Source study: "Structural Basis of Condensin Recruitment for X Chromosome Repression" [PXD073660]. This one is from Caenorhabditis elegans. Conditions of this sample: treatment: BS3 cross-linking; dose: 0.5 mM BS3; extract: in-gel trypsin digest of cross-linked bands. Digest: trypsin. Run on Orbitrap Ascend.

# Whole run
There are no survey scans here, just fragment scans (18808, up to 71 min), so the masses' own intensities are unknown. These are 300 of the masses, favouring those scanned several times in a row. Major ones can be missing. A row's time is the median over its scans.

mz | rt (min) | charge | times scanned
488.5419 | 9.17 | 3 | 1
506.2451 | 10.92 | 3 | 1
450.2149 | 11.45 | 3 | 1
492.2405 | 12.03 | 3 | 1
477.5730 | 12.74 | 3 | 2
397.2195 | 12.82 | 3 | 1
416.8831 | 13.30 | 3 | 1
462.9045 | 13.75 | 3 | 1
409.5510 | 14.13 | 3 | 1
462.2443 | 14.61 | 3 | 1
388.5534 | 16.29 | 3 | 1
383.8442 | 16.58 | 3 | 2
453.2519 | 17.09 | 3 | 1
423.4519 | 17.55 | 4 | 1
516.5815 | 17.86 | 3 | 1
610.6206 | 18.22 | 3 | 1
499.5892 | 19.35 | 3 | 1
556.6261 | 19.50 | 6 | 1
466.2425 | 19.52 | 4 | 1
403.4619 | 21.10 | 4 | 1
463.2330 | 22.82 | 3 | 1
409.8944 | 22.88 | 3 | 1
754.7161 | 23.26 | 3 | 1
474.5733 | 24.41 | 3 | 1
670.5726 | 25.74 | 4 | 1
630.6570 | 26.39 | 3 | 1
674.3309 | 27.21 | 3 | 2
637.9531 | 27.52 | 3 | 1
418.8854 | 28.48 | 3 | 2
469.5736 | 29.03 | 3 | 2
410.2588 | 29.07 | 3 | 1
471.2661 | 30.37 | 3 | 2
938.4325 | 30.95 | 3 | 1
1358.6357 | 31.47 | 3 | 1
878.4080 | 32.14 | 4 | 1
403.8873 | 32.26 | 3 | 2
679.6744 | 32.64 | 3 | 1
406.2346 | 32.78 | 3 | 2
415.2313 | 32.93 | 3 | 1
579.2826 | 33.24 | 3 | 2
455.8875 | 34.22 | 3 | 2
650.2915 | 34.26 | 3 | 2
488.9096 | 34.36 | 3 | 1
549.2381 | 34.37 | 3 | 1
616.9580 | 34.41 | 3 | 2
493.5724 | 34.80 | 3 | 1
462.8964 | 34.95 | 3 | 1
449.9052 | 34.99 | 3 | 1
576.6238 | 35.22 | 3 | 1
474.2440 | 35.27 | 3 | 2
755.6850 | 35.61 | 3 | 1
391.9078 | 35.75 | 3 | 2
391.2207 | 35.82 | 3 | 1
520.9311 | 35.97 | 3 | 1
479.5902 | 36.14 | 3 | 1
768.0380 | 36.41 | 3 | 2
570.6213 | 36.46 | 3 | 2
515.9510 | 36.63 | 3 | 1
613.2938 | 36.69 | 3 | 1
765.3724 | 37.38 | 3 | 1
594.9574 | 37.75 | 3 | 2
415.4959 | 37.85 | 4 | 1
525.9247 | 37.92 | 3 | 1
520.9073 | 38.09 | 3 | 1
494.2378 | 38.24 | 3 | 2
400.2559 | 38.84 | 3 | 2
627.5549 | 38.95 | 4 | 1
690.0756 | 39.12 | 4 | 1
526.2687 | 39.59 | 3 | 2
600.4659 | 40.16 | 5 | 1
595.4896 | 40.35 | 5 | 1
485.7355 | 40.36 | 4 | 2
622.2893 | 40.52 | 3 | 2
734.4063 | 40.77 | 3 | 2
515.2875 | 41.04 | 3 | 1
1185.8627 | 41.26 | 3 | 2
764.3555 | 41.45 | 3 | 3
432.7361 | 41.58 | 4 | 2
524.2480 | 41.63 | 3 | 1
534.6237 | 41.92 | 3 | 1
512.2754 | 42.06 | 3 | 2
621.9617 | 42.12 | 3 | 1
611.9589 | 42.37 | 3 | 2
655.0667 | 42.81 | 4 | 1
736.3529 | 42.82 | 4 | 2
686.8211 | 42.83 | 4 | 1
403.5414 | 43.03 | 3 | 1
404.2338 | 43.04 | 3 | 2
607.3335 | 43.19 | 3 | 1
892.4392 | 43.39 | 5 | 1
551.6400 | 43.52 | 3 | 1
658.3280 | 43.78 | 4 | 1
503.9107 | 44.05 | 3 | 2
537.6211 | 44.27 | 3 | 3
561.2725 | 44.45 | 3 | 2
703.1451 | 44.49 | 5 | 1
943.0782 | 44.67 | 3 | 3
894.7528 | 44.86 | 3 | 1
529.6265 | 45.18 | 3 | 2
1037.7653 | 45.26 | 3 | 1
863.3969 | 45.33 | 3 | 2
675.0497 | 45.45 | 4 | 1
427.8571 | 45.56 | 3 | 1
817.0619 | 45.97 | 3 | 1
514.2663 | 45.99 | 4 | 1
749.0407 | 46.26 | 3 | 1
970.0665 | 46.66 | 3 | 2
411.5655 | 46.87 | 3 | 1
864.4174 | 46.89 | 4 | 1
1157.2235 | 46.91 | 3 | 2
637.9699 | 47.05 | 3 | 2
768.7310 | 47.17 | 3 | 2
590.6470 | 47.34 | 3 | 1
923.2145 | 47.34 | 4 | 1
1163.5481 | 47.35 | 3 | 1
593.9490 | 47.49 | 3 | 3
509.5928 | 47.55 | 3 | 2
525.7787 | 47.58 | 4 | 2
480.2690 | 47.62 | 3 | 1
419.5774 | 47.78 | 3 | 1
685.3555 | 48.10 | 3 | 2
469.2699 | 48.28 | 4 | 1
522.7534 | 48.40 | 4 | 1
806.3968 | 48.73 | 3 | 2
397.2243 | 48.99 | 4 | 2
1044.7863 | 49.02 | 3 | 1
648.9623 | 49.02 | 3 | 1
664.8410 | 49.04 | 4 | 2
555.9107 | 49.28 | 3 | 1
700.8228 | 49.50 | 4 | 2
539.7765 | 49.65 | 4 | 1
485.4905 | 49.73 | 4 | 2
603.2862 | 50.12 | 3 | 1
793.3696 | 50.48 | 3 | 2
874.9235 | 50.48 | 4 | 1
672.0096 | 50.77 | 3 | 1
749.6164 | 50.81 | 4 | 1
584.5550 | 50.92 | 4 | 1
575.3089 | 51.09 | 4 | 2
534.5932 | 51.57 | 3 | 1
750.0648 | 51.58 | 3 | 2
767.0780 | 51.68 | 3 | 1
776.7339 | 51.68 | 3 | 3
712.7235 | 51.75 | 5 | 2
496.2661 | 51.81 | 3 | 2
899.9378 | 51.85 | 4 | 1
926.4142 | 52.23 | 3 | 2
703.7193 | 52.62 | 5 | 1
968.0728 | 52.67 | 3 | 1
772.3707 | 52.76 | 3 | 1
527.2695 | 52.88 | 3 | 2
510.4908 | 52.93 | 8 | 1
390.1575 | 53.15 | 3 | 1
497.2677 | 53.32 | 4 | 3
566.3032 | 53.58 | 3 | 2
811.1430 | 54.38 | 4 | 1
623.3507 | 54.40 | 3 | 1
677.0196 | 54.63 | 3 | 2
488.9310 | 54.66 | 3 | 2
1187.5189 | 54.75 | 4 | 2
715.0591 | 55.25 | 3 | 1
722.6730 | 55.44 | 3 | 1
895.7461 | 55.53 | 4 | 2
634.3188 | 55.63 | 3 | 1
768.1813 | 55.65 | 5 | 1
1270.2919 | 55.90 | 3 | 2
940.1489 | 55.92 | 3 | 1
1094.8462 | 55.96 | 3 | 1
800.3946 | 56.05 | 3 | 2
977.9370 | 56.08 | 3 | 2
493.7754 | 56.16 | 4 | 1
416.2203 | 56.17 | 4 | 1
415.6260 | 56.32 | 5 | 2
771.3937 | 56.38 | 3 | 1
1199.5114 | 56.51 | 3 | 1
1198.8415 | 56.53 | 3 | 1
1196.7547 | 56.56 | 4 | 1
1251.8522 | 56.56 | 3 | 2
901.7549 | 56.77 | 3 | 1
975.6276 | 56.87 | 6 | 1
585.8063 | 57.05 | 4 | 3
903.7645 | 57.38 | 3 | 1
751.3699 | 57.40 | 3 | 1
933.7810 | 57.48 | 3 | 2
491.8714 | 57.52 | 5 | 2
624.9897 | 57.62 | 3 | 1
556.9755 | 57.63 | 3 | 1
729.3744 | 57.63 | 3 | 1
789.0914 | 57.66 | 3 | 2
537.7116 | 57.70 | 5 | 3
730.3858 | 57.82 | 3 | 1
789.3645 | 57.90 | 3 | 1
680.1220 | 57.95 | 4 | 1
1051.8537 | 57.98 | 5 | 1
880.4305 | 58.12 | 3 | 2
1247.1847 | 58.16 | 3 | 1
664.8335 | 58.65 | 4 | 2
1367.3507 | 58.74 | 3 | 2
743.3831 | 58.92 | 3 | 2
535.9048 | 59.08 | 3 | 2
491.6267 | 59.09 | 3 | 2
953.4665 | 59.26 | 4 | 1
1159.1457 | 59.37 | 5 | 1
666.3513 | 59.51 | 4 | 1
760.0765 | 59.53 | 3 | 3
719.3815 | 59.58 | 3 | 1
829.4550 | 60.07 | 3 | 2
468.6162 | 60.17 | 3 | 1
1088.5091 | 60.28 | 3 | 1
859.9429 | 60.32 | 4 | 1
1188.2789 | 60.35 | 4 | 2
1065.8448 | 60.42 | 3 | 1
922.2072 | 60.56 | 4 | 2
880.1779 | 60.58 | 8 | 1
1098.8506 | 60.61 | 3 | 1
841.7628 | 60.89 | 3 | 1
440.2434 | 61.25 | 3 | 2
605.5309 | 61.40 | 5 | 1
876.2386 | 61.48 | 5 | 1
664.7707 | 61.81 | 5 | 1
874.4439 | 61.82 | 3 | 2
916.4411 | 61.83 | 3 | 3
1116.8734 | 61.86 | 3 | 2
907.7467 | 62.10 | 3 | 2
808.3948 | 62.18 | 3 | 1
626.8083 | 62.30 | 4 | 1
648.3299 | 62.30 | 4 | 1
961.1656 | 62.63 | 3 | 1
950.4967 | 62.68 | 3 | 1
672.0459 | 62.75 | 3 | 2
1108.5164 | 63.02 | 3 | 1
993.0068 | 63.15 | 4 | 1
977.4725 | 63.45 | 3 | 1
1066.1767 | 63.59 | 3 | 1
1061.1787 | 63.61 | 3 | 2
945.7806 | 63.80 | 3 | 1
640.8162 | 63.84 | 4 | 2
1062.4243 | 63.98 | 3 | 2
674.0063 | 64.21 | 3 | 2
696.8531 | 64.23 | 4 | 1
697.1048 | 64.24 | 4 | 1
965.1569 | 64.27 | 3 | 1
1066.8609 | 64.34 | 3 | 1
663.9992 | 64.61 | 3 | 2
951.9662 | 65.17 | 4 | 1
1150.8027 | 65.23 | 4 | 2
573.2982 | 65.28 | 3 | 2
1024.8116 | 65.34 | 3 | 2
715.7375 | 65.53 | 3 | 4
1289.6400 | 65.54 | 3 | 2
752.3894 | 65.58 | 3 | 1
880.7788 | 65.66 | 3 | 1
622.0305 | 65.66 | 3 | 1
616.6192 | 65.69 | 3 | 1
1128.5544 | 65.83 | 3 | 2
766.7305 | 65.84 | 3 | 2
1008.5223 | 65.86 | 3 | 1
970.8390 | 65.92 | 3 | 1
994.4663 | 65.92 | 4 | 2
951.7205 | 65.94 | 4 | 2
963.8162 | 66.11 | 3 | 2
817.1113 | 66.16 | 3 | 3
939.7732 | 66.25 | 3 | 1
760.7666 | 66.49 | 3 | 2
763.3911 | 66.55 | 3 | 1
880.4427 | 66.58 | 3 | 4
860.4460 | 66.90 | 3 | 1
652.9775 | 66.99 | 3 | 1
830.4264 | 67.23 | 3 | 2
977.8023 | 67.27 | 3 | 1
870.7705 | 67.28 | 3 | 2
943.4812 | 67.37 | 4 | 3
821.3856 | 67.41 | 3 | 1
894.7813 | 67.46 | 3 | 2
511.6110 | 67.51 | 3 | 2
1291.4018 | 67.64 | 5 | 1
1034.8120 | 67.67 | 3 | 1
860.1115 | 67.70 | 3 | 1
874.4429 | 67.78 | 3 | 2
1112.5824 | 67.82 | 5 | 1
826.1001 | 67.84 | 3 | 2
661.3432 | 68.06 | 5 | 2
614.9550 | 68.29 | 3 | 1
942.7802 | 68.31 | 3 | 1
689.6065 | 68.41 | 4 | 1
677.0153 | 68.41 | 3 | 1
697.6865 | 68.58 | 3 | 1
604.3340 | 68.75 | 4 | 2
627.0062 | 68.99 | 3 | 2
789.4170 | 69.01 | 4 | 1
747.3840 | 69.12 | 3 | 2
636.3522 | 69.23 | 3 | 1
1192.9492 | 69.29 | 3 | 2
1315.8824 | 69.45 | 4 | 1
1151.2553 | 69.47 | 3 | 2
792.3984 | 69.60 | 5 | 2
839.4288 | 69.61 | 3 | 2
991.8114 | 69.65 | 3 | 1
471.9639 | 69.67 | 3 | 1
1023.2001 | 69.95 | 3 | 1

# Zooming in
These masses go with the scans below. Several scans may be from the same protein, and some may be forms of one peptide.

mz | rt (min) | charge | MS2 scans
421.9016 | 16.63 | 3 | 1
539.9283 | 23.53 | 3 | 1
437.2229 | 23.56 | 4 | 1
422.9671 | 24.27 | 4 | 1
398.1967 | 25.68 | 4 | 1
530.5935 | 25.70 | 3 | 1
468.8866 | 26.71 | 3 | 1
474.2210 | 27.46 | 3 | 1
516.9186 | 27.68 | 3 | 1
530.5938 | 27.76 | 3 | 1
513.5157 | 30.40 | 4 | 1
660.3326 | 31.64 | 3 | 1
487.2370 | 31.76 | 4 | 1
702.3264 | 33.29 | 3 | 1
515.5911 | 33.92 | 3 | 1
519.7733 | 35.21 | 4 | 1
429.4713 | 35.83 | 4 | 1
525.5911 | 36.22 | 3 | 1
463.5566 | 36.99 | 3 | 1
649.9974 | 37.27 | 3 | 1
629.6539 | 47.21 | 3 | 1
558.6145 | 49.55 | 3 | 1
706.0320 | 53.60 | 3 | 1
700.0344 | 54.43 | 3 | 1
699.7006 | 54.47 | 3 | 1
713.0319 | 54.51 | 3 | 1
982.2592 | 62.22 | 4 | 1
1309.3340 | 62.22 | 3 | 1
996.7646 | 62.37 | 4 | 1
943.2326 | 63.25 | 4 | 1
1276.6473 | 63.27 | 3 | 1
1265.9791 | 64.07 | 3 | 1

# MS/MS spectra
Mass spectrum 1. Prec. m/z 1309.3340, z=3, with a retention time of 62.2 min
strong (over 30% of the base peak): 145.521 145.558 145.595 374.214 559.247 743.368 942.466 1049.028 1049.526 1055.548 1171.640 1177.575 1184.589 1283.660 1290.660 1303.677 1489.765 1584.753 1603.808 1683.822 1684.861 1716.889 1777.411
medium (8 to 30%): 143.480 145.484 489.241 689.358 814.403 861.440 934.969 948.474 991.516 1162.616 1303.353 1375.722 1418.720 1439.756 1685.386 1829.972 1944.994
Match: RSEADALAQLEVGEDVKGIDIINAQLQTSTASIDAQR (very likely, 90%)
From: Chromosome condensation protein dpy-27 (dpy-27, P48996)
Peak assignments: y(3) = 374.214, y(4) = 489.241, b(5) = 559.247, y(6) = 689.358, b(7) = 743.368, b(8) = 814.403, y(8) = 861.440, b(18)(2+) = 934.969, b(9) = 942.466, y(9) = 948.474, b(19)(2+) = 991.516, b(20)(2+) = 1049.028, y(10) = 1049.526, b(10) = 1055.548, y(22)-H2O(2+) = 1162.616, y(22)(2+) = 1171.640, y(11) = 1177.575, b(11) = 1184.589, b(12) = 1283.660, y(12) = 1290.660, precursor-H2O(3+) = 1303.353, precursor-NH3(3+) = 1303.677, y(13) = 1418.720, y(14) = 1489.765, b(15) = 1584.753, y(15) = 1603.808, b(16) = 1683.822, y(16) = 1716.889, y(34)(2+) = 1777.411, y(17) = 1829.972, y(18) = 1944.994

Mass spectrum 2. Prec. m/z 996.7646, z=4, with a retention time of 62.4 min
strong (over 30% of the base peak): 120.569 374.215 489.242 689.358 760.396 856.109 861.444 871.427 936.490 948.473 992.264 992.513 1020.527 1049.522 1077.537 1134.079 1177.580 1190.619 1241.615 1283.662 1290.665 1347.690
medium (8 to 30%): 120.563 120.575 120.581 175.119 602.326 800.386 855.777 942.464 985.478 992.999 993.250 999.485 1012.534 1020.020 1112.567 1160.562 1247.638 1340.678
Match: RSEADALAQLEVGEDVK[Carboxymethyl]GIDIINAQLQTSTASIDAQR (long shot, 35%)
From: Chromosome condensation protein dpy-27 (dpy-27, P48996), if the peptide is right
Peak assignments: y(1) = 175.119, y(3) = 374.215, y(4) = 489.242, y(5) = 602.326, y(6) = 689.358, y(7) = 760.396, b(24)(3+) = 856.109, y(8) = 861.444, b(26)(3+) = 936.490, b(9) = 942.464, y(9) = 948.473, precursor-H2O(4+) = 992.264, precursor-NH3(4+) = 992.513, b(19)(2+) = 1020.527, y(10) = 1049.522, y(11)-NH3 = 1160.562, y(11) = 1177.580, y(35)(3+) = 1247.638, b(12) = 1283.662, y(12) = 1290.665, b(13) = 1340.678, b(25)(2+) = 1347.690

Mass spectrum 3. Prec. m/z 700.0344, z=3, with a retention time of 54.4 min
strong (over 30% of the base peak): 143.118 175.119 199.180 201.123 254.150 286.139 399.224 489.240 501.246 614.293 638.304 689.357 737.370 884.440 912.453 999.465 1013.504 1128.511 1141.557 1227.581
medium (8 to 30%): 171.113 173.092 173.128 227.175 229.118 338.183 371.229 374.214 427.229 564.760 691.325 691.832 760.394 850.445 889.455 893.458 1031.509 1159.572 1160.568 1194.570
Match: GIDIIN[Ammonia-loss]AQLQTSTASIDAQR (long shot, 25%) or GIDIINAQ[Ammonia-loss]LQTSTASIDAQR (long shot, 10%)
Positional isomers that this scan does not fully resolve.
From: Chromosome condensation protein dpy-27 (dpy-27, P48996), if the peptide is right
Peak assignments (top candidate): a(2) = 143.118, b(2) = 171.113, y(1) = 175.119, b(3) = 286.139, a(4) = 371.229, y(3) = 374.214, b(4) = 399.224, y(4) = 489.240, y(6) = 689.357, y(7) = 760.394, y(10)-H2O = 1031.509, y(11)-H2O = 1159.572, y(11)-H2O+i = 1160.568

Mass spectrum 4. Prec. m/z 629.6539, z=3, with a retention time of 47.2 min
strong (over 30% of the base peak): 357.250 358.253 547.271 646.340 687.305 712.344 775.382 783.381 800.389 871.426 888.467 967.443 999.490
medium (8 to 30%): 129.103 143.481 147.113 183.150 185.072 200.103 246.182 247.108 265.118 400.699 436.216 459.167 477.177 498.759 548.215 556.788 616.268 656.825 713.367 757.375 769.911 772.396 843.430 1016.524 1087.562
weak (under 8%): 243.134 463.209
Match: RSEAD[Carbamidomethyl]ALAQLEVGEDVK (long shot, 25%) or RSE[Carbamidomethyl]ADALAQLEVGEDVK (long shot, 20%) or [Carbamidomethyl]-RSEADALAQLEVGEDVK (long shot, 20%)
Positional isomers that this scan does not fully resolve.
From: Chromosome condensation protein dpy-27 (dpy-27, P48996), if the peptide is right
Peak assignments (top candidate): y(1)-H2O = 129.103, y(1) = 147.113, AQ internal = 200.103, LE internal = 243.134, y(2) = 246.182, b(7)(2+) = 400.699, b(8)(2+) = 436.216, y(5) = 547.271, b(10)(2+) = 556.788, b(5) = 616.268, y(6) = 646.340, b(6) = 687.305, y(13)-H2O(2+) = 713.367, y(7)-H2O = 757.375, a(7) = 772.396, y(7) = 775.382, b(7) = 800.389, a(8) = 843.430, b(8) = 871.426, y(8) = 888.467, b(9) = 999.490, y(9) = 1016.524, y(10) = 1087.562

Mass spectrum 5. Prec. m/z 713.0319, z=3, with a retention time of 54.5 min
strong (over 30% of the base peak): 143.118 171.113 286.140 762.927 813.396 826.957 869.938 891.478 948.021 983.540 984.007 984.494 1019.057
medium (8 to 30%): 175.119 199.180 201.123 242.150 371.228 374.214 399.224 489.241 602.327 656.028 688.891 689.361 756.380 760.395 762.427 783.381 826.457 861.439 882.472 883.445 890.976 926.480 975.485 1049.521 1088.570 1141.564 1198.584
Match: no peptide assigned

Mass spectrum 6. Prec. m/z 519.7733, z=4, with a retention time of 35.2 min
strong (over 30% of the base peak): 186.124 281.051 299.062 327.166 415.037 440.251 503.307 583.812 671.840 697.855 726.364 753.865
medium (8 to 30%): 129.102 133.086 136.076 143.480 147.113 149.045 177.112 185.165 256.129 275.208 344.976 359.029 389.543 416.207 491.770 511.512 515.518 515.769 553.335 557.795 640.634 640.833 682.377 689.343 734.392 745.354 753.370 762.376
Match: [Delta:H(2)C(2)]-QTAIIENNPSHLEQAEKK (very likely, 90%)
From: Chromosome condensation protein dpy-27 (dpy-27, P48996)
Peak assignments: y(1)-H2O = 129.102, y(1) = 147.113, b(2) = 256.129, y(2) = 275.208, b(3) = 327.166, y(10)(3+) = 389.543, b(4) = 440.251, y(8)(2+) = 491.770, precursor-NH3(4+) = 515.518, precursor-NH3(4+)+i = 515.769, b(5) = 553.335, y(10)(2+) = 583.812, y(11)(2+) = 640.833, b(6) = 682.377, y(12)-NH3(2+) = 689.343, y(12)(2+) = 697.855, y(13)-H2O(2+) = 753.370, y(13)-NH3(2+) = 753.865, y(13)(2+) = 762.376

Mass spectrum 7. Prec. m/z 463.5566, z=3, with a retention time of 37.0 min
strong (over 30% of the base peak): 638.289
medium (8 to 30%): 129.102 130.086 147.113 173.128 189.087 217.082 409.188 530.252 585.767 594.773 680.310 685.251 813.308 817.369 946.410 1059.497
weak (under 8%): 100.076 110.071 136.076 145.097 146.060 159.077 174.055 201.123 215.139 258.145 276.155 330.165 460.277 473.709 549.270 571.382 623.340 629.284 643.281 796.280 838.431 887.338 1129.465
Match: LSELEHMC[Carbamidomethyl]LEK (near certain, 99%)
From: Chromosome condensation protein dpy-27 (dpy-27, P48996)
Peak assignments: imm. H = 110.071, y(1)-H2O = 129.102, y(1)-NH3 = 130.086, y(1) = 147.113, a(2) = 173.128, SE-CO internal = 189.087, b(2) = 201.123, SE internal = 217.082, y(2)-H2O = 258.145, y(2) = 276.155, b(3) = 330.165, y(6)(2+) = 409.188, y(7)(2+) = 473.709, y(8)(2+) = 530.252, y(4) = 549.270, y(9)-H2O(2+) = 585.767, y(9)(2+) = 594.773, y(10)-H2O(2+) = 629.284, y(10)(2+) = 638.289, y(5) = 680.310, y(6) = 817.369, y(7) = 946.410, y(8) = 1059.497

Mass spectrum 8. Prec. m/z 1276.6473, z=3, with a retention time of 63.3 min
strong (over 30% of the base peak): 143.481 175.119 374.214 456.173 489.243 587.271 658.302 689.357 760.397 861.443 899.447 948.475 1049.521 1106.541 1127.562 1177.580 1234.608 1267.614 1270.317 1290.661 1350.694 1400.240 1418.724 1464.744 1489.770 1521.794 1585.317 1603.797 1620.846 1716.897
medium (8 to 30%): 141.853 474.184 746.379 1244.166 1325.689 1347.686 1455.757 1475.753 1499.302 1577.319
Compared with scan 1, the neutral mass is about 98.06 Da lighter. The peaks in common include scan 1's y(9), y(10), y(11), y(12), y(13), y(14), y(15) and y(16).
Match: SEADALAQLEVGEDVK[Carboxymethyl]GIDIINAQLQTSTASIDAQR (likely, 65%)
From: Chromosome condensation protein dpy-27 (dpy-27, P48996), if the peptide is right
Peak assignments: y(1) = 175.119, y(3) = 374.214, b(5)-H2O = 456.173, b(5) = 474.184, y(4) = 489.243, b(6) = 587.271, b(7) = 658.302, y(6) = 689.357, y(7) = 760.397, y(8) = 861.443, b(9) = 899.447, y(9) = 948.475, y(10) = 1049.521, b(11) = 1127.562, y(11) = 1177.580, y(12) = 1290.661, y(13) = 1418.724, y(14) = 1489.770, y(28)(2+) = 1521.794, y(29)-NH3(2+) = 1577.319, y(15) = 1603.797, y(16) = 1716.897

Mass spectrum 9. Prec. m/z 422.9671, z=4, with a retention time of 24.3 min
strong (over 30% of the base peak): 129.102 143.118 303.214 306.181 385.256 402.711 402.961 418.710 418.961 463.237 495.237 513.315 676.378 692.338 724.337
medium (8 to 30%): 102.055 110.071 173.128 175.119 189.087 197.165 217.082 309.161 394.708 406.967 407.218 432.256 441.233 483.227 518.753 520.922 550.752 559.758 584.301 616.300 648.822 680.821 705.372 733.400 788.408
Match: KLSELEHM[Oxidation]C[Carbamidomethyl]LEKR (near certain, 98%)
From: Chromosome condensation protein dpy-27 (dpy-27, P48996)
Peak assignments: imm. E = 102.055, imm. H = 110.071, y(1) = 175.119, y(2) = 303.214, precursor-CH4SO(4+) = 406.967, precursor-CH4SO(4+)+i = 407.218, precursor-NH3(4+) = 418.710, precursor-NH3(4+)+i = 418.961, y(3) = 432.256, b(4)-NH3 = 441.233, y(7)-CH4SO(2+) = 463.237, y(11)(3+) = 483.227, y(7)(2+) = 495.237, y(12)(3+) = 520.922, y(8)-H2O(2+) = 550.752, y(8)(2+) = 559.758, y(9)-CH4SO(2+) = 584.301, y(9)(2+) = 616.300, y(10)-CH4SO(2+) = 648.822, y(10)(2+) = 680.821, y(11)-CH4SO(2+) = 692.338, y(5) = 705.372, y(11)(2+) = 724.337, y(6)-CH4SO = 788.408

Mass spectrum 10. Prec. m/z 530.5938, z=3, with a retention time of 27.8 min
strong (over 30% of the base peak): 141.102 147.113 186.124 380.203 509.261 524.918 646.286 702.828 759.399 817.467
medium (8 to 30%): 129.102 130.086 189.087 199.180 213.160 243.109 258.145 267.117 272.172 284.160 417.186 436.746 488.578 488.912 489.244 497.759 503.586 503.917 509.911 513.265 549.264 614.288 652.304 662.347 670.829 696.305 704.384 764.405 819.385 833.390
Match: K[Carbamidomethyl]LSELEHM[Oxidation]C[Carbamidomethyl]LEK (toss-up, 60%) or [Carbamidomethyl]-KLSELEHM[Oxidation]C[Carbamidomethyl]LEK (long shot, 25%)
Positional isomers that this scan does not fully resolve.
From: Chromosome condensation protein dpy-27 (dpy-27, P48996)
Peak assignments (top candidate): y(1)-H2O = 129.102, y(1)-NH3 = 130.086, b(2)-H2O(2+) = 141.102, y(1) = 147.113, b(4)(2+) = 258.145, y(6)(2+) = 417.186, precursor-CH4SO(3+) = 509.261, precursor-NH3(3+) = 524.918, y(4) = 549.264, y(10)-CH4SO(2+) = 614.288, y(10)(2+) = 646.286, y(11)-CH4SO(2+) = 670.829, y(5) = 696.305, y(11)(2+) = 702.828

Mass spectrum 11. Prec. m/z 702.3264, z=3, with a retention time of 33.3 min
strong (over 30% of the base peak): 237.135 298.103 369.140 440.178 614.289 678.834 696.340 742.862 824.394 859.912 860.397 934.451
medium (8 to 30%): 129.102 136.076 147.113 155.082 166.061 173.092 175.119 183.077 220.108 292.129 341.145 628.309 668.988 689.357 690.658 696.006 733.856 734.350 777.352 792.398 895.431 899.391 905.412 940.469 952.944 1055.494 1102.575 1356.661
Match: no reliable match

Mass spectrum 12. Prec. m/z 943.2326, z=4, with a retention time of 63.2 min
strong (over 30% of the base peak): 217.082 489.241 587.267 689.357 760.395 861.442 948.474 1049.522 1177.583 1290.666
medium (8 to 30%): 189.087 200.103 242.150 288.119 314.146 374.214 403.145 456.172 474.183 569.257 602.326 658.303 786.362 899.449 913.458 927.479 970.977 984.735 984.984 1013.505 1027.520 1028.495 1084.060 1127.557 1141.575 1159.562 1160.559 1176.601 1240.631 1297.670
Compared with scan 1, the neutral mass is about 156.08 Da lighter. Recurring here: that scan's y(3), y(4), y(6), y(8), y(9), y(10), y(11) and y(12). Moved by the same mass, divided by the ion's charge: scan 1's b(10) to 899.449 (b(9) here), b(11) to 1028.495 (b(10) here), b(12) to 1127.557 (b(11) here), b(19)(2+) to 913.458 (b(18)(2+) here), b(20)(2+) to 970.977 (b(19)(2+) here).
Match: SEADALAQLEVGEDVKGIDIINAQLQTSTASIDAQR (near certain, 99%)
From: Chromosome condensation protein dpy-27 (dpy-27, P48996)
Peak assignments: a(2) = 189.087, AQ internal = 200.103, b(2) = 217.082, QL internal = 242.150, b(3) = 288.119, NAQ internal = 314.146, y(3) = 374.214, b(4) = 403.145, b(5)-H2O = 456.172, b(5) = 474.183, y(4) = 489.241, b(6)-H2O = 569.257, b(6) = 587.267, y(5) = 602.326, b(7) = 658.303, y(6) = 689.357, y(7) = 760.395, b(8) = 786.362, y(8) = 861.442, b(9) = 899.449, b(18)(2+) = 913.458, y(9) = 948.474, b(19)(2+) = 970.977, b(20)(2+) = 1027.520, b(10) = 1028.495, y(10) = 1049.522, b(21)(2+) = 1084.060, b(11) = 1127.557, y(11)-H2O = 1159.562, y(11)-NH3 = 1160.559, b(23)(2+) = 1176.601, y(11) = 1177.583, b(24)(2+) = 1240.631, y(12) = 1290.666

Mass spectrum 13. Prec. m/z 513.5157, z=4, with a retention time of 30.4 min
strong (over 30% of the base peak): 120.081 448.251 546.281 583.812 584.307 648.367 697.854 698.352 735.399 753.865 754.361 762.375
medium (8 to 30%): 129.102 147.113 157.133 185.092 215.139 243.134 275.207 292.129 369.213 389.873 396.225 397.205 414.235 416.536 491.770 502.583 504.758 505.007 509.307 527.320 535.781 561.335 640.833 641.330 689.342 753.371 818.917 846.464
Match: QTAIIENNPSHLEQ[Deamidated]AEKK (toss-up, 50%) or QTAIIENN[Deamidated]PSHLEQAEKK (long shot, 15%) or QTAIIEN[Deamidated]NPSHLEQAEKK (long shot, 15%) or QTAIIENNPSHLEQAEKK as its M+1 isotope (long shot, 10%)
From: Chromosome condensation protein dpy-27 (dpy-27, P48996)
Peak assignments (top candidate): y(1)-H2O = 129.102, y(1) = 147.113, y(2) = 275.207, y(10)(3+) = 389.873, b(4)-H2O = 396.225, b(4)-NH3 = 397.205, b(4) = 414.235, b(5)-H2O = 509.307, b(5) = 527.320, y(9)(2+) = 535.781, y(10)(2+) = 584.307, y(11)(2+) = 641.330, y(12)-H2O(2+) = 689.342, y(12)(2+) = 698.352, b(7)-NH3 = 753.371, y(13)-H2O(2+) = 753.865, y(13)-NH3(2+) = 754.361, y(7) = 846.464

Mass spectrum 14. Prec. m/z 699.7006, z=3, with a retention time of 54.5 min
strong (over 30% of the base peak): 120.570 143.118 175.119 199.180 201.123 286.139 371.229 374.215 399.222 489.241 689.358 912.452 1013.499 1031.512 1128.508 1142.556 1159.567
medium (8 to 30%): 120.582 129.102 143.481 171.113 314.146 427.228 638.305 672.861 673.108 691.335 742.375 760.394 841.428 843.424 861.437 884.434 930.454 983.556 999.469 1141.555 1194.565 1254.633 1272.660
Match: GIDIINAQLQTS[Dehydrated]TASIDAQR (toss-up, 45%) or GIDIINAQLQTST[Dehydrated]ASIDAQR (toss-up, 40%)
Positional isomers that this scan does not fully resolve.
From: Chromosome condensation protein dpy-27 (dpy-27, P48996)
Peak assignments (top candidate): a(2) = 143.118, b(2) = 171.113, y(1) = 175.119, SI internal = 201.123, b(3) = 286.139, NAQ internal = 314.146, a(4) = 371.229, y(3) = 374.215, b(4) = 399.222, INAQ internal = 427.228, y(4) = 489.241, y(6) = 689.358, y(7) = 760.394, y(16)-NH3(2+) = 841.428, y(8)-H2O = 843.424, y(8) = 861.437, y(9)-H2O = 912.452, y(10)-H2O = 1013.499, y(10) = 1031.512, y(11)-H2O = 1141.555, y(11)-H2O+i = 1142.556, y(11) = 1159.567, y(12)-H2O = 1254.633, y(12) = 1272.660

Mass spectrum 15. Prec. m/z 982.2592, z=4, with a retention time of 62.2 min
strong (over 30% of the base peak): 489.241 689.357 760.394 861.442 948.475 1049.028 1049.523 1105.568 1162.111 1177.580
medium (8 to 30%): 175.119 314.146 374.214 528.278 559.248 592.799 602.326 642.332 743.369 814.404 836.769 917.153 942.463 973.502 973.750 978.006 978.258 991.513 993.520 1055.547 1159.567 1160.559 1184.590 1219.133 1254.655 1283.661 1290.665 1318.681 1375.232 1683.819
The same neutral mass as scan 1, in a different charge state and at about the same time. Recurring here: scan 1's y(3), y(4), y(6), y(8), y(9), y(10), y(11) and y(12).
Match: RSEADALAQLEVGEDVKGIDIINAQLQTSTASIDAQR (near certain, 99%)
From: Chromosome condensation protein dpy-27 (dpy-27, P48996)
Peak assignments: y(1) = 175.119, NAQ internal = 314.146, y(3) = 374.214, y(4) = 489.241, b(10)(2+) = 528.278, b(5) = 559.248, b(11)(2+) = 592.799, y(5) = 602.326, b(12)(2+) = 642.332, y(6) = 689.357, b(7) = 743.369, y(7) = 760.394, b(8) = 814.404, b(24)(3+) = 836.769, y(8) = 861.442, b(26)(3+) = 917.153, b(9) = 942.463, y(9) = 948.475, precursor-NH3(4+) = 978.006, precursor-NH3(4+)+i = 978.258, b(19)(2+) = 991.513, b(28)(3+) = 993.520, b(20)(2+) = 1049.028, y(10) = 1049.523, b(10) = 1055.547, b(21)(2+) = 1105.568, y(11)-H2O = 1159.567, y(11)-NH3 = 1160.559, b(22)(2+) = 1162.111, y(11) = 1177.580, b(11) = 1184.590, b(23)(2+) = 1219.133, b(24)(2+) = 1254.655, b(12) = 1283.661, y(12) = 1290.665, b(25)(2+) = 1318.681, b(26)(2+) = 1375.232, b(16) = 1683.819

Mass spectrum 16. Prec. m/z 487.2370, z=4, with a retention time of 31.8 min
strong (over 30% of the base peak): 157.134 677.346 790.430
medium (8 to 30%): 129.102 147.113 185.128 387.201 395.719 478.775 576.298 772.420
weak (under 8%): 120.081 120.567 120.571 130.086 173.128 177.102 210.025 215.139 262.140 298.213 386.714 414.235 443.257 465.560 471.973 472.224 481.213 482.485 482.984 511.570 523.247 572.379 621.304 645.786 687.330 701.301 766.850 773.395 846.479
Match: unknown

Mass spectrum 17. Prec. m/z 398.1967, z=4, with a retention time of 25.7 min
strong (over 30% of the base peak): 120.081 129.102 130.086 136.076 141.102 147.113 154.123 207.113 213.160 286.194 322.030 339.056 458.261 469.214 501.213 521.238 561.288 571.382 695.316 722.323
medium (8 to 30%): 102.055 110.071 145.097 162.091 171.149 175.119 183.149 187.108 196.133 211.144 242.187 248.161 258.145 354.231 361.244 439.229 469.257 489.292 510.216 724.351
Match: KLSELEH[Carbamidomethyl]M[Oxidation]C[Carbamidomethyl]LEK (long shot, 30%) or KLSELE[Carbamidomethyl]HM[Oxidation]C[Carbamidomethyl]LEK (long shot, 10%)
Positional isomers that this scan does not fully resolve.
From: Chromosome condensation protein dpy-27 (dpy-27, P48996), if the peptide is right
Peak assignments (top candidate): imm. E = 102.055, imm. H = 110.071, y(1)-H2O = 129.102, y(1)-NH3 = 130.086, y(1) = 147.113, b(2) = 242.187, y(2)-H2O = 258.145, b(7)-NH3(2+) = 439.229, b(4) = 458.261, y(7)-H2O(2+) = 501.213, y(7)(2+) = 510.216

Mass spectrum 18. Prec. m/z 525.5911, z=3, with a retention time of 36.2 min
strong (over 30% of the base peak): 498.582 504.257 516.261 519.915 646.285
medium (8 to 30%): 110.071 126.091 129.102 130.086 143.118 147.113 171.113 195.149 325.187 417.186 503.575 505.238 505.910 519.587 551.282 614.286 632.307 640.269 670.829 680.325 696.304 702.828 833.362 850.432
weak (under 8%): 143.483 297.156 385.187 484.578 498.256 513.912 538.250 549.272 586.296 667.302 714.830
Match: [Acetyl]-KLSELEHM[Oxidation]C[Carbamidomethyl]LEK (likely, 80%) or K[Acetyl]LSELEHM[Oxidation]C[Carbamidomethyl]LEK (long shot, 10%)
Positional isomers that this scan does not fully resolve.
From: Chromosome condensation protein dpy-27 (dpy-27, P48996)
Peak assignments (top candidate): imm. H = 110.071, y(1)-H2O = 129.102, y(1)-NH3 = 130.086, a(1) = 143.118, y(1) = 147.113, b(1) = 171.113, y(6)-CH4SO(2+) = 385.187, y(6)(2+) = 417.186, precursor-CH4SO(3+) = 504.257, b(8)-NH3(2+) = 505.238, precursor-H2O(3+) = 519.587, precursor-NH3(3+) = 519.915, y(8)(2+) = 538.250, y(4) = 549.272, y(10)-CH4SO(2+) = 614.286, y(5)-CH4SO = 632.307, y(10)(2+) = 646.285, y(11)-CH4SO(2+) = 670.829, y(5) = 696.304, y(11)(2+) = 702.828, b(11)(2+) = 714.830, y(6) = 833.362

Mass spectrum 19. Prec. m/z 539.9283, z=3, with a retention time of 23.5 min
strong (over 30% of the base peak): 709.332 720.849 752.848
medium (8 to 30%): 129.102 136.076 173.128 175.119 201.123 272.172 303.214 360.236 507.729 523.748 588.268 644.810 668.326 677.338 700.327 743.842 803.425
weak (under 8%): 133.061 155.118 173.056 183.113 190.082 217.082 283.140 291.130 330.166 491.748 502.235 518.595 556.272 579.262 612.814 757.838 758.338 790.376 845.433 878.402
Match: LSELEH[Carbamidomethyl]M[Oxidation]C[Carbamidomethyl]LEKR (long shot, 30%) or LSELEHM[Oxidation]C[Carbamidomethyl]LEK[Carbamidomethyl]R (long shot, 30%) or LSELEHM[Oxidation]C[Carbamidomethyl]LE[Carbamidomethyl]KR (long shot, 10%)
Positional isomers that this scan does not fully resolve.
From: Chromosome condensation protein dpy-27 (dpy-27, P48996), if the peptide is right
Peak assignments (top candidate): a(2) = 173.128, y(1) = 175.119, b(2)-H2O = 183.113, b(2) = 201.123, SE internal = 217.082, y(2) = 303.214, b(3) = 330.166, y(7)-CH4SO(2+) = 491.748, y(11)(3+) = 502.235, precursor-CH4SO(3+) = 518.595, y(7)(2+) = 523.748, y(8)-CH4SO(2+) = 556.272, y(8)-H2O(2+) = 579.262, y(8)(2+) = 588.268, y(9)-CH4SO(2+) = 612.814, y(9)(2+) = 644.810, y(10)-CH4SO(2+) = 677.338, y(10)-H2O(2+) = 700.327, y(10)(2+) = 709.332, y(11)-CH4SO(2+) = 720.849, y(11)-H2O(2+) = 743.842, y(11)(2+) = 752.848

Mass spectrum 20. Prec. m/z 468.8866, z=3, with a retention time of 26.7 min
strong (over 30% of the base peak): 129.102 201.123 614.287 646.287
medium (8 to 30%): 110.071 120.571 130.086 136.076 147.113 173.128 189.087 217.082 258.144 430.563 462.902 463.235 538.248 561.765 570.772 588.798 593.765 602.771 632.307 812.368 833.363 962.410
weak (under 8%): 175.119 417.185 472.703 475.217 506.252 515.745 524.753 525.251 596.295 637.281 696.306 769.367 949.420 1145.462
Against scan 7, this peptide measures about 15.99 Da heavier. Shared peaks include that scan's b(2) and y(1). Shifted by that mass, divided by the ion's charge: scan 7's y(5) to 696.306, y(6) to 833.363, y(6)(2+) to 417.185, y(7) to 962.410, y(8)(2+) to 538.248.
Match: LSELEHM[Oxidation]C[Carbamidomethyl]LEK (near certain, 99%)
From: Chromosome condensation protein dpy-27 (dpy-27, P48996)
Peak assignments: imm. H = 110.071, y(1)-H2O = 129.102, y(1)-NH3 = 130.086, y(1) = 147.113, a(2) = 173.128, SE-CO internal = 189.087, b(2) = 201.123, SE internal = 217.082, y(2)-H2O = 258.144, y(6)(2+) = 417.185, y(7)-H2O(2+) = 472.703, y(8)-CH4SO(2+) = 506.252, y(8)(2+) = 538.248, y(9)-CH4SO(2+) = 570.772, y(9)-H2O(2+) = 593.765, y(9)(2+) = 602.771, y(10)-CH4SO(2+) = 614.287, y(5)-CH4SO = 632.307, y(10)-H2O(2+) = 637.281, y(10)(2+) = 646.287, y(5) = 696.306, y(6)-CH4SO = 769.367, y(6) = 833.363, y(7) = 962.410

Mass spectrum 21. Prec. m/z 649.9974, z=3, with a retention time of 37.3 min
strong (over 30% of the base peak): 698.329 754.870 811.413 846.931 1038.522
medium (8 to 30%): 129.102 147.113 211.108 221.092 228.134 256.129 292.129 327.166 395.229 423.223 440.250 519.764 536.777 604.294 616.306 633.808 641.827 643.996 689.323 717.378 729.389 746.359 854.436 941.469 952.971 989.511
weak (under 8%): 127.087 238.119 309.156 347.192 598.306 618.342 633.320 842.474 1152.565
Relative to scan 6, this peptide measures about 128.09 Da lighter. Recurring here: that scan's b(2), b(3), b(4) and y(1). Shifted by that mass, divided by the ion's charge: that scan's y(10)(2+) to 519.764 (y(9)(2+) here), y(12)(2+) to 633.808 (y(11)(2+) here), y(13)(2+) to 698.329 (y(12)(2+) here).
Match: [Delta:H(2)C(2)]-QTAIIENNPSHLEQAEK (likely, 80%)
From: Chromosome condensation protein dpy-27 (dpy-27, P48996), if the peptide is right
Peak assignments: a(1) = 127.087, y(1)-H2O = 129.102, y(1) = 147.113, a(2) = 228.134, b(2)-H2O = 238.119, b(2) = 256.129, b(3)-H2O = 309.156, b(3) = 327.166, y(3) = 347.192, b(4)-NH3 = 423.223, b(4) = 440.250, y(9)(2+) = 519.764, y(5) = 604.294, b(11)(2+) = 616.306, y(11)(2+) = 633.808, precursor-H2O(3+) = 643.996, y(12)-H2O(2+) = 689.323, y(12)(2+) = 698.329, y(6) = 717.378, y(13)-NH3(2+) = 746.359, y(13)(2+) = 754.870, y(14)(2+) = 811.413, y(15)(2+) = 846.931, y(7) = 854.436, y(8) = 941.469, b(9)-H2O = 989.511, y(9) = 1038.522, y(10) = 1152.565

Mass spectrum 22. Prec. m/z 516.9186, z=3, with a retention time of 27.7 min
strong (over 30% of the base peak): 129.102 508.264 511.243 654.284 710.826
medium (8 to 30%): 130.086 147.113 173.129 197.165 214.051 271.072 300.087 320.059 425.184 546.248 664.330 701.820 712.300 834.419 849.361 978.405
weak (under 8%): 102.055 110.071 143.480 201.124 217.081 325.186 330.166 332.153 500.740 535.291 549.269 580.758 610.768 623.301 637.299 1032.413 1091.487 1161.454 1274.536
Relative to scan 9, this peptide measures about 140.11 Da lighter. Shifted by that mass, divided by the ion's charge: that scan's y(7)(2+) to 425.184 (y(6)(2+) here), y(9)(2+) to 546.248 (y(8)(2+) here), y(10)(2+) to 610.768 (y(9)(2+) here), y(11)(2+) to 654.284 (y(10)(2+) here).
Match: KLSELEHM[Dioxidation]C[Carbamidomethyl]LEK (very likely, 90%)
From: Chromosome condensation protein dpy-27 (dpy-27, P48996)
Peak assignments: imm. E = 102.055, imm. H = 110.071, y(1)-H2O = 129.102, y(1)-NH3 = 130.086, y(1) = 147.113, LS-CO internal = 173.129, LS internal = 201.124, SE internal = 217.081, LSE internal = 330.166, y(6)(2+) = 425.184, b(8)(2+) = 500.740, precursor-NH3(3+) = 511.243, y(8)(2+) = 546.248, y(4) = 549.269, b(9)(2+) = 580.758, y(9)(2+) = 610.768, b(10)(2+) = 637.299, y(10)(2+) = 654.284, b(11)(2+) = 701.820, y(11)(2+) = 710.826, y(5) = 712.300, y(6) = 849.361, y(7) = 978.405, y(8) = 1091.487

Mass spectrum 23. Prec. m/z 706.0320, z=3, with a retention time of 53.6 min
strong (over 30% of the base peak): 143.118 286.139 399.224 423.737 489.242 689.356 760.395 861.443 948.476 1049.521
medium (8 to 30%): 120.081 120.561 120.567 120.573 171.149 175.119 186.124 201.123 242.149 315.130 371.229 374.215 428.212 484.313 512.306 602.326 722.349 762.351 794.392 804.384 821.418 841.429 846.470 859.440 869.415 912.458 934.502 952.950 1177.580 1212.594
Against scan 12, the neutral mass is about 1653.83 Da lighter. Recurring here: that scan's y(4), y(5), y(6), y(7), y(8), y(9), y(10) and y(11).
Match: GIDIIN[Deamidated]AQLQTSTASIDAQR (toss-up, 55%) or GIDIINAQ[Deamidated]LQTSTASIDAQR (long shot, 35%)
Positional isomers that this scan does not fully resolve.
From: Chromosome condensation protein dpy-27 (dpy-27, P48996)
Peak assignments (top candidate): a(2) = 143.118, y(1) = 175.119, SI internal = 201.123, QL internal = 242.149, b(3) = 286.139, N[Deamidated]AQ internal = 315.130, a(4) = 371.229, y(3) = 374.215, b(4) = 399.224, IN[Deamidated]AQ internal = 428.212, a(5) = 484.313, y(4) = 489.242, b(5) = 512.306, y(5) = 602.326, y(6) = 689.356, y(7) = 760.395, y(16)(2+) = 859.440, y(8) = 861.443, y(9) = 948.476, y(10) = 1049.521, y(11) = 1177.580

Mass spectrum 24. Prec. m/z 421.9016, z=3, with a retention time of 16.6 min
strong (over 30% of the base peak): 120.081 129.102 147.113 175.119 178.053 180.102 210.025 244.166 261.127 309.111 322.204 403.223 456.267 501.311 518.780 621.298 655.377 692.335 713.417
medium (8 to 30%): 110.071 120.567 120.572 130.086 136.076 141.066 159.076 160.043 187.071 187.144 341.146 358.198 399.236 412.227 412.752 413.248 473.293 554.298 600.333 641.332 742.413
Match: ARYTEAVAARR (near certain, 99%)
From: Chromosome condensation protein dpy-27 (dpy-27, P48996)
Peak assignments: imm. Y = 136.076, y(1) = 175.119, y(6)(2+) = 322.204, y(4)-NH3 = 456.267, y(4) = 473.293, y(9)(2+) = 518.780, b(5) = 621.298, b(6) = 692.335

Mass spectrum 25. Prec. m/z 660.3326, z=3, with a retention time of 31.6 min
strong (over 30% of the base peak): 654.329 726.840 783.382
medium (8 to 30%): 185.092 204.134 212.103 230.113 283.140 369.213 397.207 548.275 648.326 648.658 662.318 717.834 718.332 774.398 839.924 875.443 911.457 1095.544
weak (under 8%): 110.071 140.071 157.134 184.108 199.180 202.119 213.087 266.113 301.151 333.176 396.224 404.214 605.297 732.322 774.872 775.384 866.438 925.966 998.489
Match: QTAIIENNPSHLEQAEK[Carbamidomethyl] (likely, 70%) or QTAIIENNPSHLEQAE[Carbamidomethyl]K (long shot, 5%)
Positional isomers that this scan does not fully resolve.
From: Chromosome condensation protein dpy-27 (dpy-27, P48996), if the peptide is right
Peak assignments (top candidate): imm. H = 110.071, PS internal = 185.092, a(2) = 202.119, y(1) = 204.134, b(2)-H2O = 212.103, b(2)-NH3 = 213.087, b(2) = 230.113, b(3)-H2O = 283.140, b(3) = 301.151, y(2) = 333.176, b(4)-H2O = 396.224, b(4)-NH3 = 397.207, y(3) = 404.214, y(9)(2+) = 548.275, y(10)(2+) = 605.297, precursor-H2O(3+) = 654.329, y(11)(2+) = 662.318, y(12)-H2O(2+) = 717.834, y(12)-NH3(2+) = 718.332, y(12)(2+) = 726.840, y(6) = 774.398, y(13)-NH3(2+) = 774.872, y(13)(2+) = 783.382, y(14)(2+) = 839.924, b(8)-H2O = 866.438, y(15)(2+) = 875.443, y(7) = 911.457, y(16)(2+) = 925.966, y(8) = 998.489, y(9) = 1095.544

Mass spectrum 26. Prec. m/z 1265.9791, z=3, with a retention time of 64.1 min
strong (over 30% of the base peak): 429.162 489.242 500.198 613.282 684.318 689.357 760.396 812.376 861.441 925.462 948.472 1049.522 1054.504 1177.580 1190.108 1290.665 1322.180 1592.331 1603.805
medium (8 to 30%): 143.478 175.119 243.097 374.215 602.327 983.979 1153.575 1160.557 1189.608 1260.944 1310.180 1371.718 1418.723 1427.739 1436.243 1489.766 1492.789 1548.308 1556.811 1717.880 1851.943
Match: [Delta:H(2)C(2)]-SEADALAQLEVGEDVKGIDIINAQLQTSTASIDAQR (toss-up, 40%)
From: Chromosome condensation protein dpy-27 (dpy-27, P48996), if the peptide is right
Peak assignments: y(1) = 175.119, b(2) = 243.097, y(3) = 374.215, b(4) = 429.162, y(4) = 489.242, b(5) = 500.198, y(5) = 602.327, b(6) = 613.282, b(7) = 684.318, y(6) = 689.357, y(7) = 760.396, b(8) = 812.376, y(8) = 861.441, b(9) = 925.462, y(9) = 948.472, b(19)(2+) = 983.979, y(10) = 1049.522, b(10) = 1054.504, b(11) = 1153.575, y(11)-NH3 = 1160.557, y(11) = 1177.580, b(23)(2+) = 1189.608, b(23)(2+)+i = 1190.108, y(12) = 1290.665, b(25)(2+) = 1310.180, y(25)(2+) = 1322.180, y(26)(2+) = 1371.718, y(13) = 1418.723, y(27)(2+) = 1436.243, y(14) = 1489.766, y(28)(2+) = 1492.789, y(29)-NH3(2+) = 1548.308, y(29)(2+) = 1556.811, y(30)(2+) = 1592.331, y(15) = 1603.805, b(18) = 1851.943

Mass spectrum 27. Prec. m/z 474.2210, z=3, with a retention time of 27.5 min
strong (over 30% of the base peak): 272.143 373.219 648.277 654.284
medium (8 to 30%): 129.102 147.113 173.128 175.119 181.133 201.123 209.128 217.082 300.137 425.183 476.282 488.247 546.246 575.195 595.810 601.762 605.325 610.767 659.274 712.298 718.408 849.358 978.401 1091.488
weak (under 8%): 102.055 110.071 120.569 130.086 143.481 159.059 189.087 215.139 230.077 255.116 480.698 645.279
Against scan 7, the neutral mass is about 31.99 Da heavier. Recurring here: scan 7's b(2) and y(1). Moved by the same mass, divided by the ion's charge: scan 7's y(5) to 712.298, y(6) to 849.358, y(6)(2+) to 425.183, y(7) to 978.401, y(8) to 1091.488.
Match: LSELEHM[Dioxidation]C[Carbamidomethyl]LEK (very likely, 85%)
From: Chromosome condensation protein dpy-27 (dpy-27, P48996)
Peak assignments: imm. E = 102.055, imm. H = 110.071, y(1)-H2O = 129.102, y(1)-NH3 = 130.086, y(1) = 147.113, a(2) = 173.128, SE-CO internal = 189.087, b(2) = 201.123, SE internal = 217.082, y(6)(2+) = 425.183, y(7)-H2O(2+) = 480.698, y(8)(2+) = 546.246, y(9)-H2O(2+) = 601.762, y(9)(2+) = 610.767, y(10)-H2O(2+) = 645.279, y(10)(2+) = 654.284, y(5) = 712.298, y(6) = 849.358, y(7) = 978.401, y(8) = 1091.488

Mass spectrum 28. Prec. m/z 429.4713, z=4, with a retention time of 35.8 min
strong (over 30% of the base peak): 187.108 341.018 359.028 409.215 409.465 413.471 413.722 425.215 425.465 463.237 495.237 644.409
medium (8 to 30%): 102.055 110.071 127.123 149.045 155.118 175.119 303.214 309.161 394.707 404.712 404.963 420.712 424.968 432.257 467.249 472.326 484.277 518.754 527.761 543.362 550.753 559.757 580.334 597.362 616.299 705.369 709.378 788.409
Compared with scan 9, the neutral mass is about 26.02 Da heavier. The peaks in common include scan 9's y(1), y(2), y(3), y(5), y(7)(2+), y(8)(2+) and y(9)(2+).
Match: [Delta:H(2)C(2)]-KLSELEHM[Oxidation]C[Carbamidomethyl]LEKR (very likely, 85%)
From: Chromosome condensation protein dpy-27 (dpy-27, P48996)
Peak assignments: imm. E = 102.055, imm. H = 110.071, a(1) = 127.123, b(1) = 155.118, y(1) = 175.119, y(2) = 303.214, precursor-CH4SO(4+) = 413.471, precursor-CH4SO(4+)+i = 413.722, precursor-H2O(4+) = 424.968, precursor-NH3(4+) = 425.215, precursor-NH3(4+)+i = 425.465, y(3) = 432.257, y(7)-CH4SO(2+) = 463.237, b(4)-NH3 = 467.249, b(4) = 484.277, y(7)(2+) = 495.237, y(8)-CH4SO(2+) = 527.761, y(8)-H2O(2+) = 550.753, y(8)(2+) = 559.757, b(5)-NH3 = 580.334, b(5) = 597.362, y(9)(2+) = 616.299, y(5) = 705.369, b(6)-NH3 = 709.378, y(6)-CH4SO = 788.409

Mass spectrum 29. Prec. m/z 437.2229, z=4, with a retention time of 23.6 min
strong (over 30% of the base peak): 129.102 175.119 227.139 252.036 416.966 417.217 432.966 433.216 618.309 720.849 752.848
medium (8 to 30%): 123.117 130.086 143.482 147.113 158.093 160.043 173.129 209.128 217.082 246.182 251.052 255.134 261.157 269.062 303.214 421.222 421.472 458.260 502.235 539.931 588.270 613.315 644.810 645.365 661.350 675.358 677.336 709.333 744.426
Match: KLSELEH[Carbamidomethyl]M[Oxidation]C[Carbamidomethyl]LEKR (toss-up, 40%) or KLSELE[Carbamidomethyl]HM[Oxidation]C[Carbamidomethyl]LEKR (long shot, 15%) or KLSELEHM[Oxidation]C[Carbamidomethyl]LE[Carbamidomethyl]KR (long shot, 15%)
Positional isomers that this scan does not fully resolve.
From: Chromosome condensation protein dpy-27 (dpy-27, P48996), if the peptide is right
Peak assignments (top candidate): y(1)-NH3 = 158.093, y(1) = 175.119, y(2) = 303.214, precursor-CH4SO(4+) = 421.222, precursor-CH4SO(4+)+i = 421.472, precursor-NH3(4+) = 432.966, precursor-NH3(4+)+i = 433.216, b(4) = 458.260, y(11)(3+) = 502.235, y(12)(3+) = 539.931, y(8)(2+) = 588.270, y(9)(2+) = 644.810, y(10)-CH4SO(2+) = 677.336, y(10)(2+) = 709.333, y(11)-CH4SO(2+) = 720.849, y(11)(2+) = 752.848

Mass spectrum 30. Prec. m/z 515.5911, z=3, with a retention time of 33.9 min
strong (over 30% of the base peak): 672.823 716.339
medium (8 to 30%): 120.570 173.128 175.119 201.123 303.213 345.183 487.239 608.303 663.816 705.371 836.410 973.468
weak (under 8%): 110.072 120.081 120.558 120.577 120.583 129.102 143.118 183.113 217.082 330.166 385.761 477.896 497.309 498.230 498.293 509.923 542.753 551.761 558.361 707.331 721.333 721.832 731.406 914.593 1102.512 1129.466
Relative to scan 7, the neutral mass is about 156.10 Da heavier. Shared peaks include that scan's b(2) and b(3). Moved by the same mass, divided by the ion's charge: that scan's y(1) to 303.213 (y(2) here), y(4) to 705.371 (y(5) here), y(5) to 836.410 (y(6) here), y(6) to 973.468 (y(7) here), y(6)(2+) to 487.239 (y(7)(2+) here).
Match: LSELEHMC[Carbamidomethyl]LEKR (near certain, 99%)
From: Chromosome condensation protein dpy-27 (dpy-27, P48996)
Peak assignments: imm. H = 110.072, a(2) = 173.128, y(1) = 175.119, b(2)-H2O = 183.113, b(2) = 201.123, SE internal = 217.082, y(2) = 303.213, b(3) = 330.166, y(11)(3+) = 477.896, y(7)(2+) = 487.239, y(8)-H2O(2+) = 542.753, y(8)(2+) = 551.761, y(9)(2+) = 608.303, y(10)-H2O(2+) = 663.816, y(10)(2+) = 672.823, y(5) = 705.371, y(11)-H2O(2+) = 707.331, y(11)(2+) = 716.339, y(6) = 836.410, y(7) = 973.468, y(8) = 1102.512

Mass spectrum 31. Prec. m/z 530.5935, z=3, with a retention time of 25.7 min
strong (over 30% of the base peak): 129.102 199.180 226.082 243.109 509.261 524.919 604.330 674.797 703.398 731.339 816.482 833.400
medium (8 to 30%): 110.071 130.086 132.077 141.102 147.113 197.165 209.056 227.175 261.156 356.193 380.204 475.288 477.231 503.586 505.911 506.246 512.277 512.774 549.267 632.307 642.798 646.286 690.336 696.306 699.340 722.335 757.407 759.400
Match: KLSELE[Carbamidomethyl]HM[Oxidation]C[Carbamidomethyl]LEK (long shot, 15%) or KLSE[Carbamidomethyl]LEHM[Oxidation]C[Carbamidomethyl]LEK (long shot, 15%) or KLSELEH[Carbamidomethyl]M[Oxidation]C[Carbamidomethyl]LEK (long shot, 5%)
Positional isomers that this scan does not fully resolve.
From: Chromosome condensation protein dpy-27 (dpy-27, P48996), if the peptide is right
Peak assignments (top candidate): imm. H = 110.071, y(1)-H2O = 129.102, y(1)-NH3 = 130.086, y(1) = 147.113, precursor-CH4SO(3+) = 509.261, precursor-NH3(3+) = 524.919, y(4) = 549.267, y(5)-CH4SO = 632.307, y(10)-CH4SO(2+) = 642.798, y(10)(2+) = 674.797, y(5) = 696.306, y(11)-CH4SO(2+) = 699.340, b(11)(2+) = 722.335, y(11)(2+) = 731.339, b(6) = 757.407

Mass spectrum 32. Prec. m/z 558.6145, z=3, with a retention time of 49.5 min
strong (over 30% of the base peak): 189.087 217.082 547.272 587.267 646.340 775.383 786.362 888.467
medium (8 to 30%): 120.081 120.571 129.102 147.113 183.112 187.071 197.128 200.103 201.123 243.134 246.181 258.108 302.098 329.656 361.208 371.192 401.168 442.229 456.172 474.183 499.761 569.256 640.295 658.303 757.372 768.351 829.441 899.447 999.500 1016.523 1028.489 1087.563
Relative to scan 12, this peptide measures about 2096.08 Da lighter. The peaks in common include that scan's b(2), b(5), b(6), b(7), b(8), b(9) and b(10).
Match: SEADALAQLEVGEDVK (near certain, 99%)
From: Chromosome condensation protein dpy-27 (dpy-27, P48996)
Peak assignments: y(1)-H2O = 129.102, y(1) = 147.113, AD internal = 187.071, a(2) = 189.087, AQ internal = 200.103, b(2) = 217.082, LE internal = 243.134, y(2) = 246.181, ADA internal = 258.108, GED internal = 302.098, y(3) = 361.208, QLE internal = 371.192, VGED internal = 401.168, AQLE internal = 442.229, b(5)-H2O = 456.172, b(5) = 474.183, y(9)-H2O(2+) = 499.761, y(5) = 547.272, b(6)-H2O = 569.256, b(6) = 587.267, b(7)-H2O = 640.295, y(6) = 646.340, b(7) = 658.303, y(7)-H2O = 757.372, b(8)-H2O = 768.351, y(7) = 775.383, b(8) = 786.362, y(8) = 888.467, b(9) = 899.447, y(9)-NH3 = 999.500, y(9) = 1016.523, b(10) = 1028.489, y(10) = 1087.563

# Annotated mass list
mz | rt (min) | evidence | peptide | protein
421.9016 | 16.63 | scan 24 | ARYTEAVAARR | dpy-27
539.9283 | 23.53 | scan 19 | LSELEH[Carbamidomethyl]M[Oxidation]C[Carbamidomethyl]LEKR (only a guess) | dpy-27, if the peptide is right
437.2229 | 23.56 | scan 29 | KLSELEH[Carbamidomethyl]M[Oxidation]C[Carbamidomethyl]LEKR (only a guess) | dpy-27, if the peptide is right
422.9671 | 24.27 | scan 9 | KLSELEHM[Oxidation]C[Carbamidomethyl]LEKR | dpy-27
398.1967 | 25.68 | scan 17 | KLSELEH[Carbamidomethyl]M[Oxidation]C[Carbamidomethyl]LEK (only a guess) | dpy-27, if the peptide is right
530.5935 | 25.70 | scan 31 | KLSELE[Carbamidomethyl]HM[Oxidation]C[Carbamidomethyl]LEK (only a guess) | dpy-27, if the peptide is right
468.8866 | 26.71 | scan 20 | LSELEHM[Oxidation]C[Carbamidomethyl]LEK | dpy-27
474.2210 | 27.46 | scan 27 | LSELEHM[Dioxidation]C[Carbamidomethyl]LEK | dpy-27
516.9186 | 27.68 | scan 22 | KLSELEHM[Dioxidation]C[Carbamidomethyl]LEK | dpy-27
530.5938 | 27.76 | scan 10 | K[Carbamidomethyl]LSELEHM[Oxidation]C[Carbamidomethyl]LEK (site uncertain) | dpy-27
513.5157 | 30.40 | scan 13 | QTAIIENNPSHLEQ[Deamidated]AEKK (modification uncertain) | dpy-27
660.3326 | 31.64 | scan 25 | QTAIIENNPSHLEQAEK[Carbamidomethyl] (uncertain) | dpy-27, if the peptide is right
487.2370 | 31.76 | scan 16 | not assigned | -
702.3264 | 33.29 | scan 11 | not assigned | -
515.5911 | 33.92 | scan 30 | LSELEHMC[Carbamidomethyl]LEKR | dpy-27
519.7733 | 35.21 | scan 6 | [Delta:H(2)C(2)]-QTAIIENNPSHLEQAEKK | dpy-27
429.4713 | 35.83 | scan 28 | [Delta:H(2)C(2)]-KLSELEHM[Oxidation]C[Carbamidomethyl]LEKR | dpy-27
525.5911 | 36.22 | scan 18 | [Acetyl]-KLSELEHM[Oxidation]C[Carbamidomethyl]LEK (site uncertain) | dpy-27
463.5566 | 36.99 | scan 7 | LSELEHMC[Carbamidomethyl]LEK | dpy-27
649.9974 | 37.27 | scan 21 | [Delta:H(2)C(2)]-QTAIIENNPSHLEQAEK (uncertain) | dpy-27, if the peptide is right
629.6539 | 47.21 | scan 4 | RSEAD[Carbamidomethyl]ALAQLEVGEDVK (only a guess) | dpy-27, if the peptide is right
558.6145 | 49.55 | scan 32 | SEADALAQLEVGEDVK | dpy-27
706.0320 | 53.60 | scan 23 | GIDIIN[Deamidated]AQLQTSTASIDAQR (site uncertain) | dpy-27
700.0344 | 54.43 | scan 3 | GIDIIN[Ammonia-loss]AQLQTSTASIDAQR (only a guess) | dpy-27, if the peptide is right
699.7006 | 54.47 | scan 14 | GIDIINAQLQTS[Dehydrated]TASIDAQR (site uncertain) | dpy-27
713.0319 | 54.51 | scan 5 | not assigned | -
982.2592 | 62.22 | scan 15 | RSEADALAQLEVGEDVKGIDIINAQLQTSTASIDAQR | dpy-27
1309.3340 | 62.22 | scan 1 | RSEADALAQLEVGEDVKGIDIINAQLQTSTASIDAQR | dpy-27
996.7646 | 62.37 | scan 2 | RSEADALAQLEVGEDVK[Carboxymethyl]GIDIINAQLQTSTASIDAQR (only a guess) | dpy-27, if the peptide is right
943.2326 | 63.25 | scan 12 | SEADALAQLEVGEDVKGIDIINAQLQTSTASIDAQR | dpy-27
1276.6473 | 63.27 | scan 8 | SEADALAQLEVGEDVK[Carboxymethyl]GIDIINAQLQTSTASIDAQR (uncertain) | dpy-27, if the peptide is right
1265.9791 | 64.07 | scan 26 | [Delta:H(2)C(2)]-SEADALAQLEVGEDVKGIDIINAQLQTSTASIDAQR (only a guess) | dpy-27, if the peptide is right

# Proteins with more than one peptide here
- Scans 1, 6, 7, 9, 10, 12, 13, 14, 15, 18, 20, 22, 23, 24, 27, 28, 30 and 32: 10 peptides of Chromosome condensation protein dpy-27 (dpy-27, P48996). These scans cover residues 935-1011 of its 1469 residues. Scans 2, 3, 4, 8, 17, 19, 21, 25, 26, 29 and 31 may belong here too.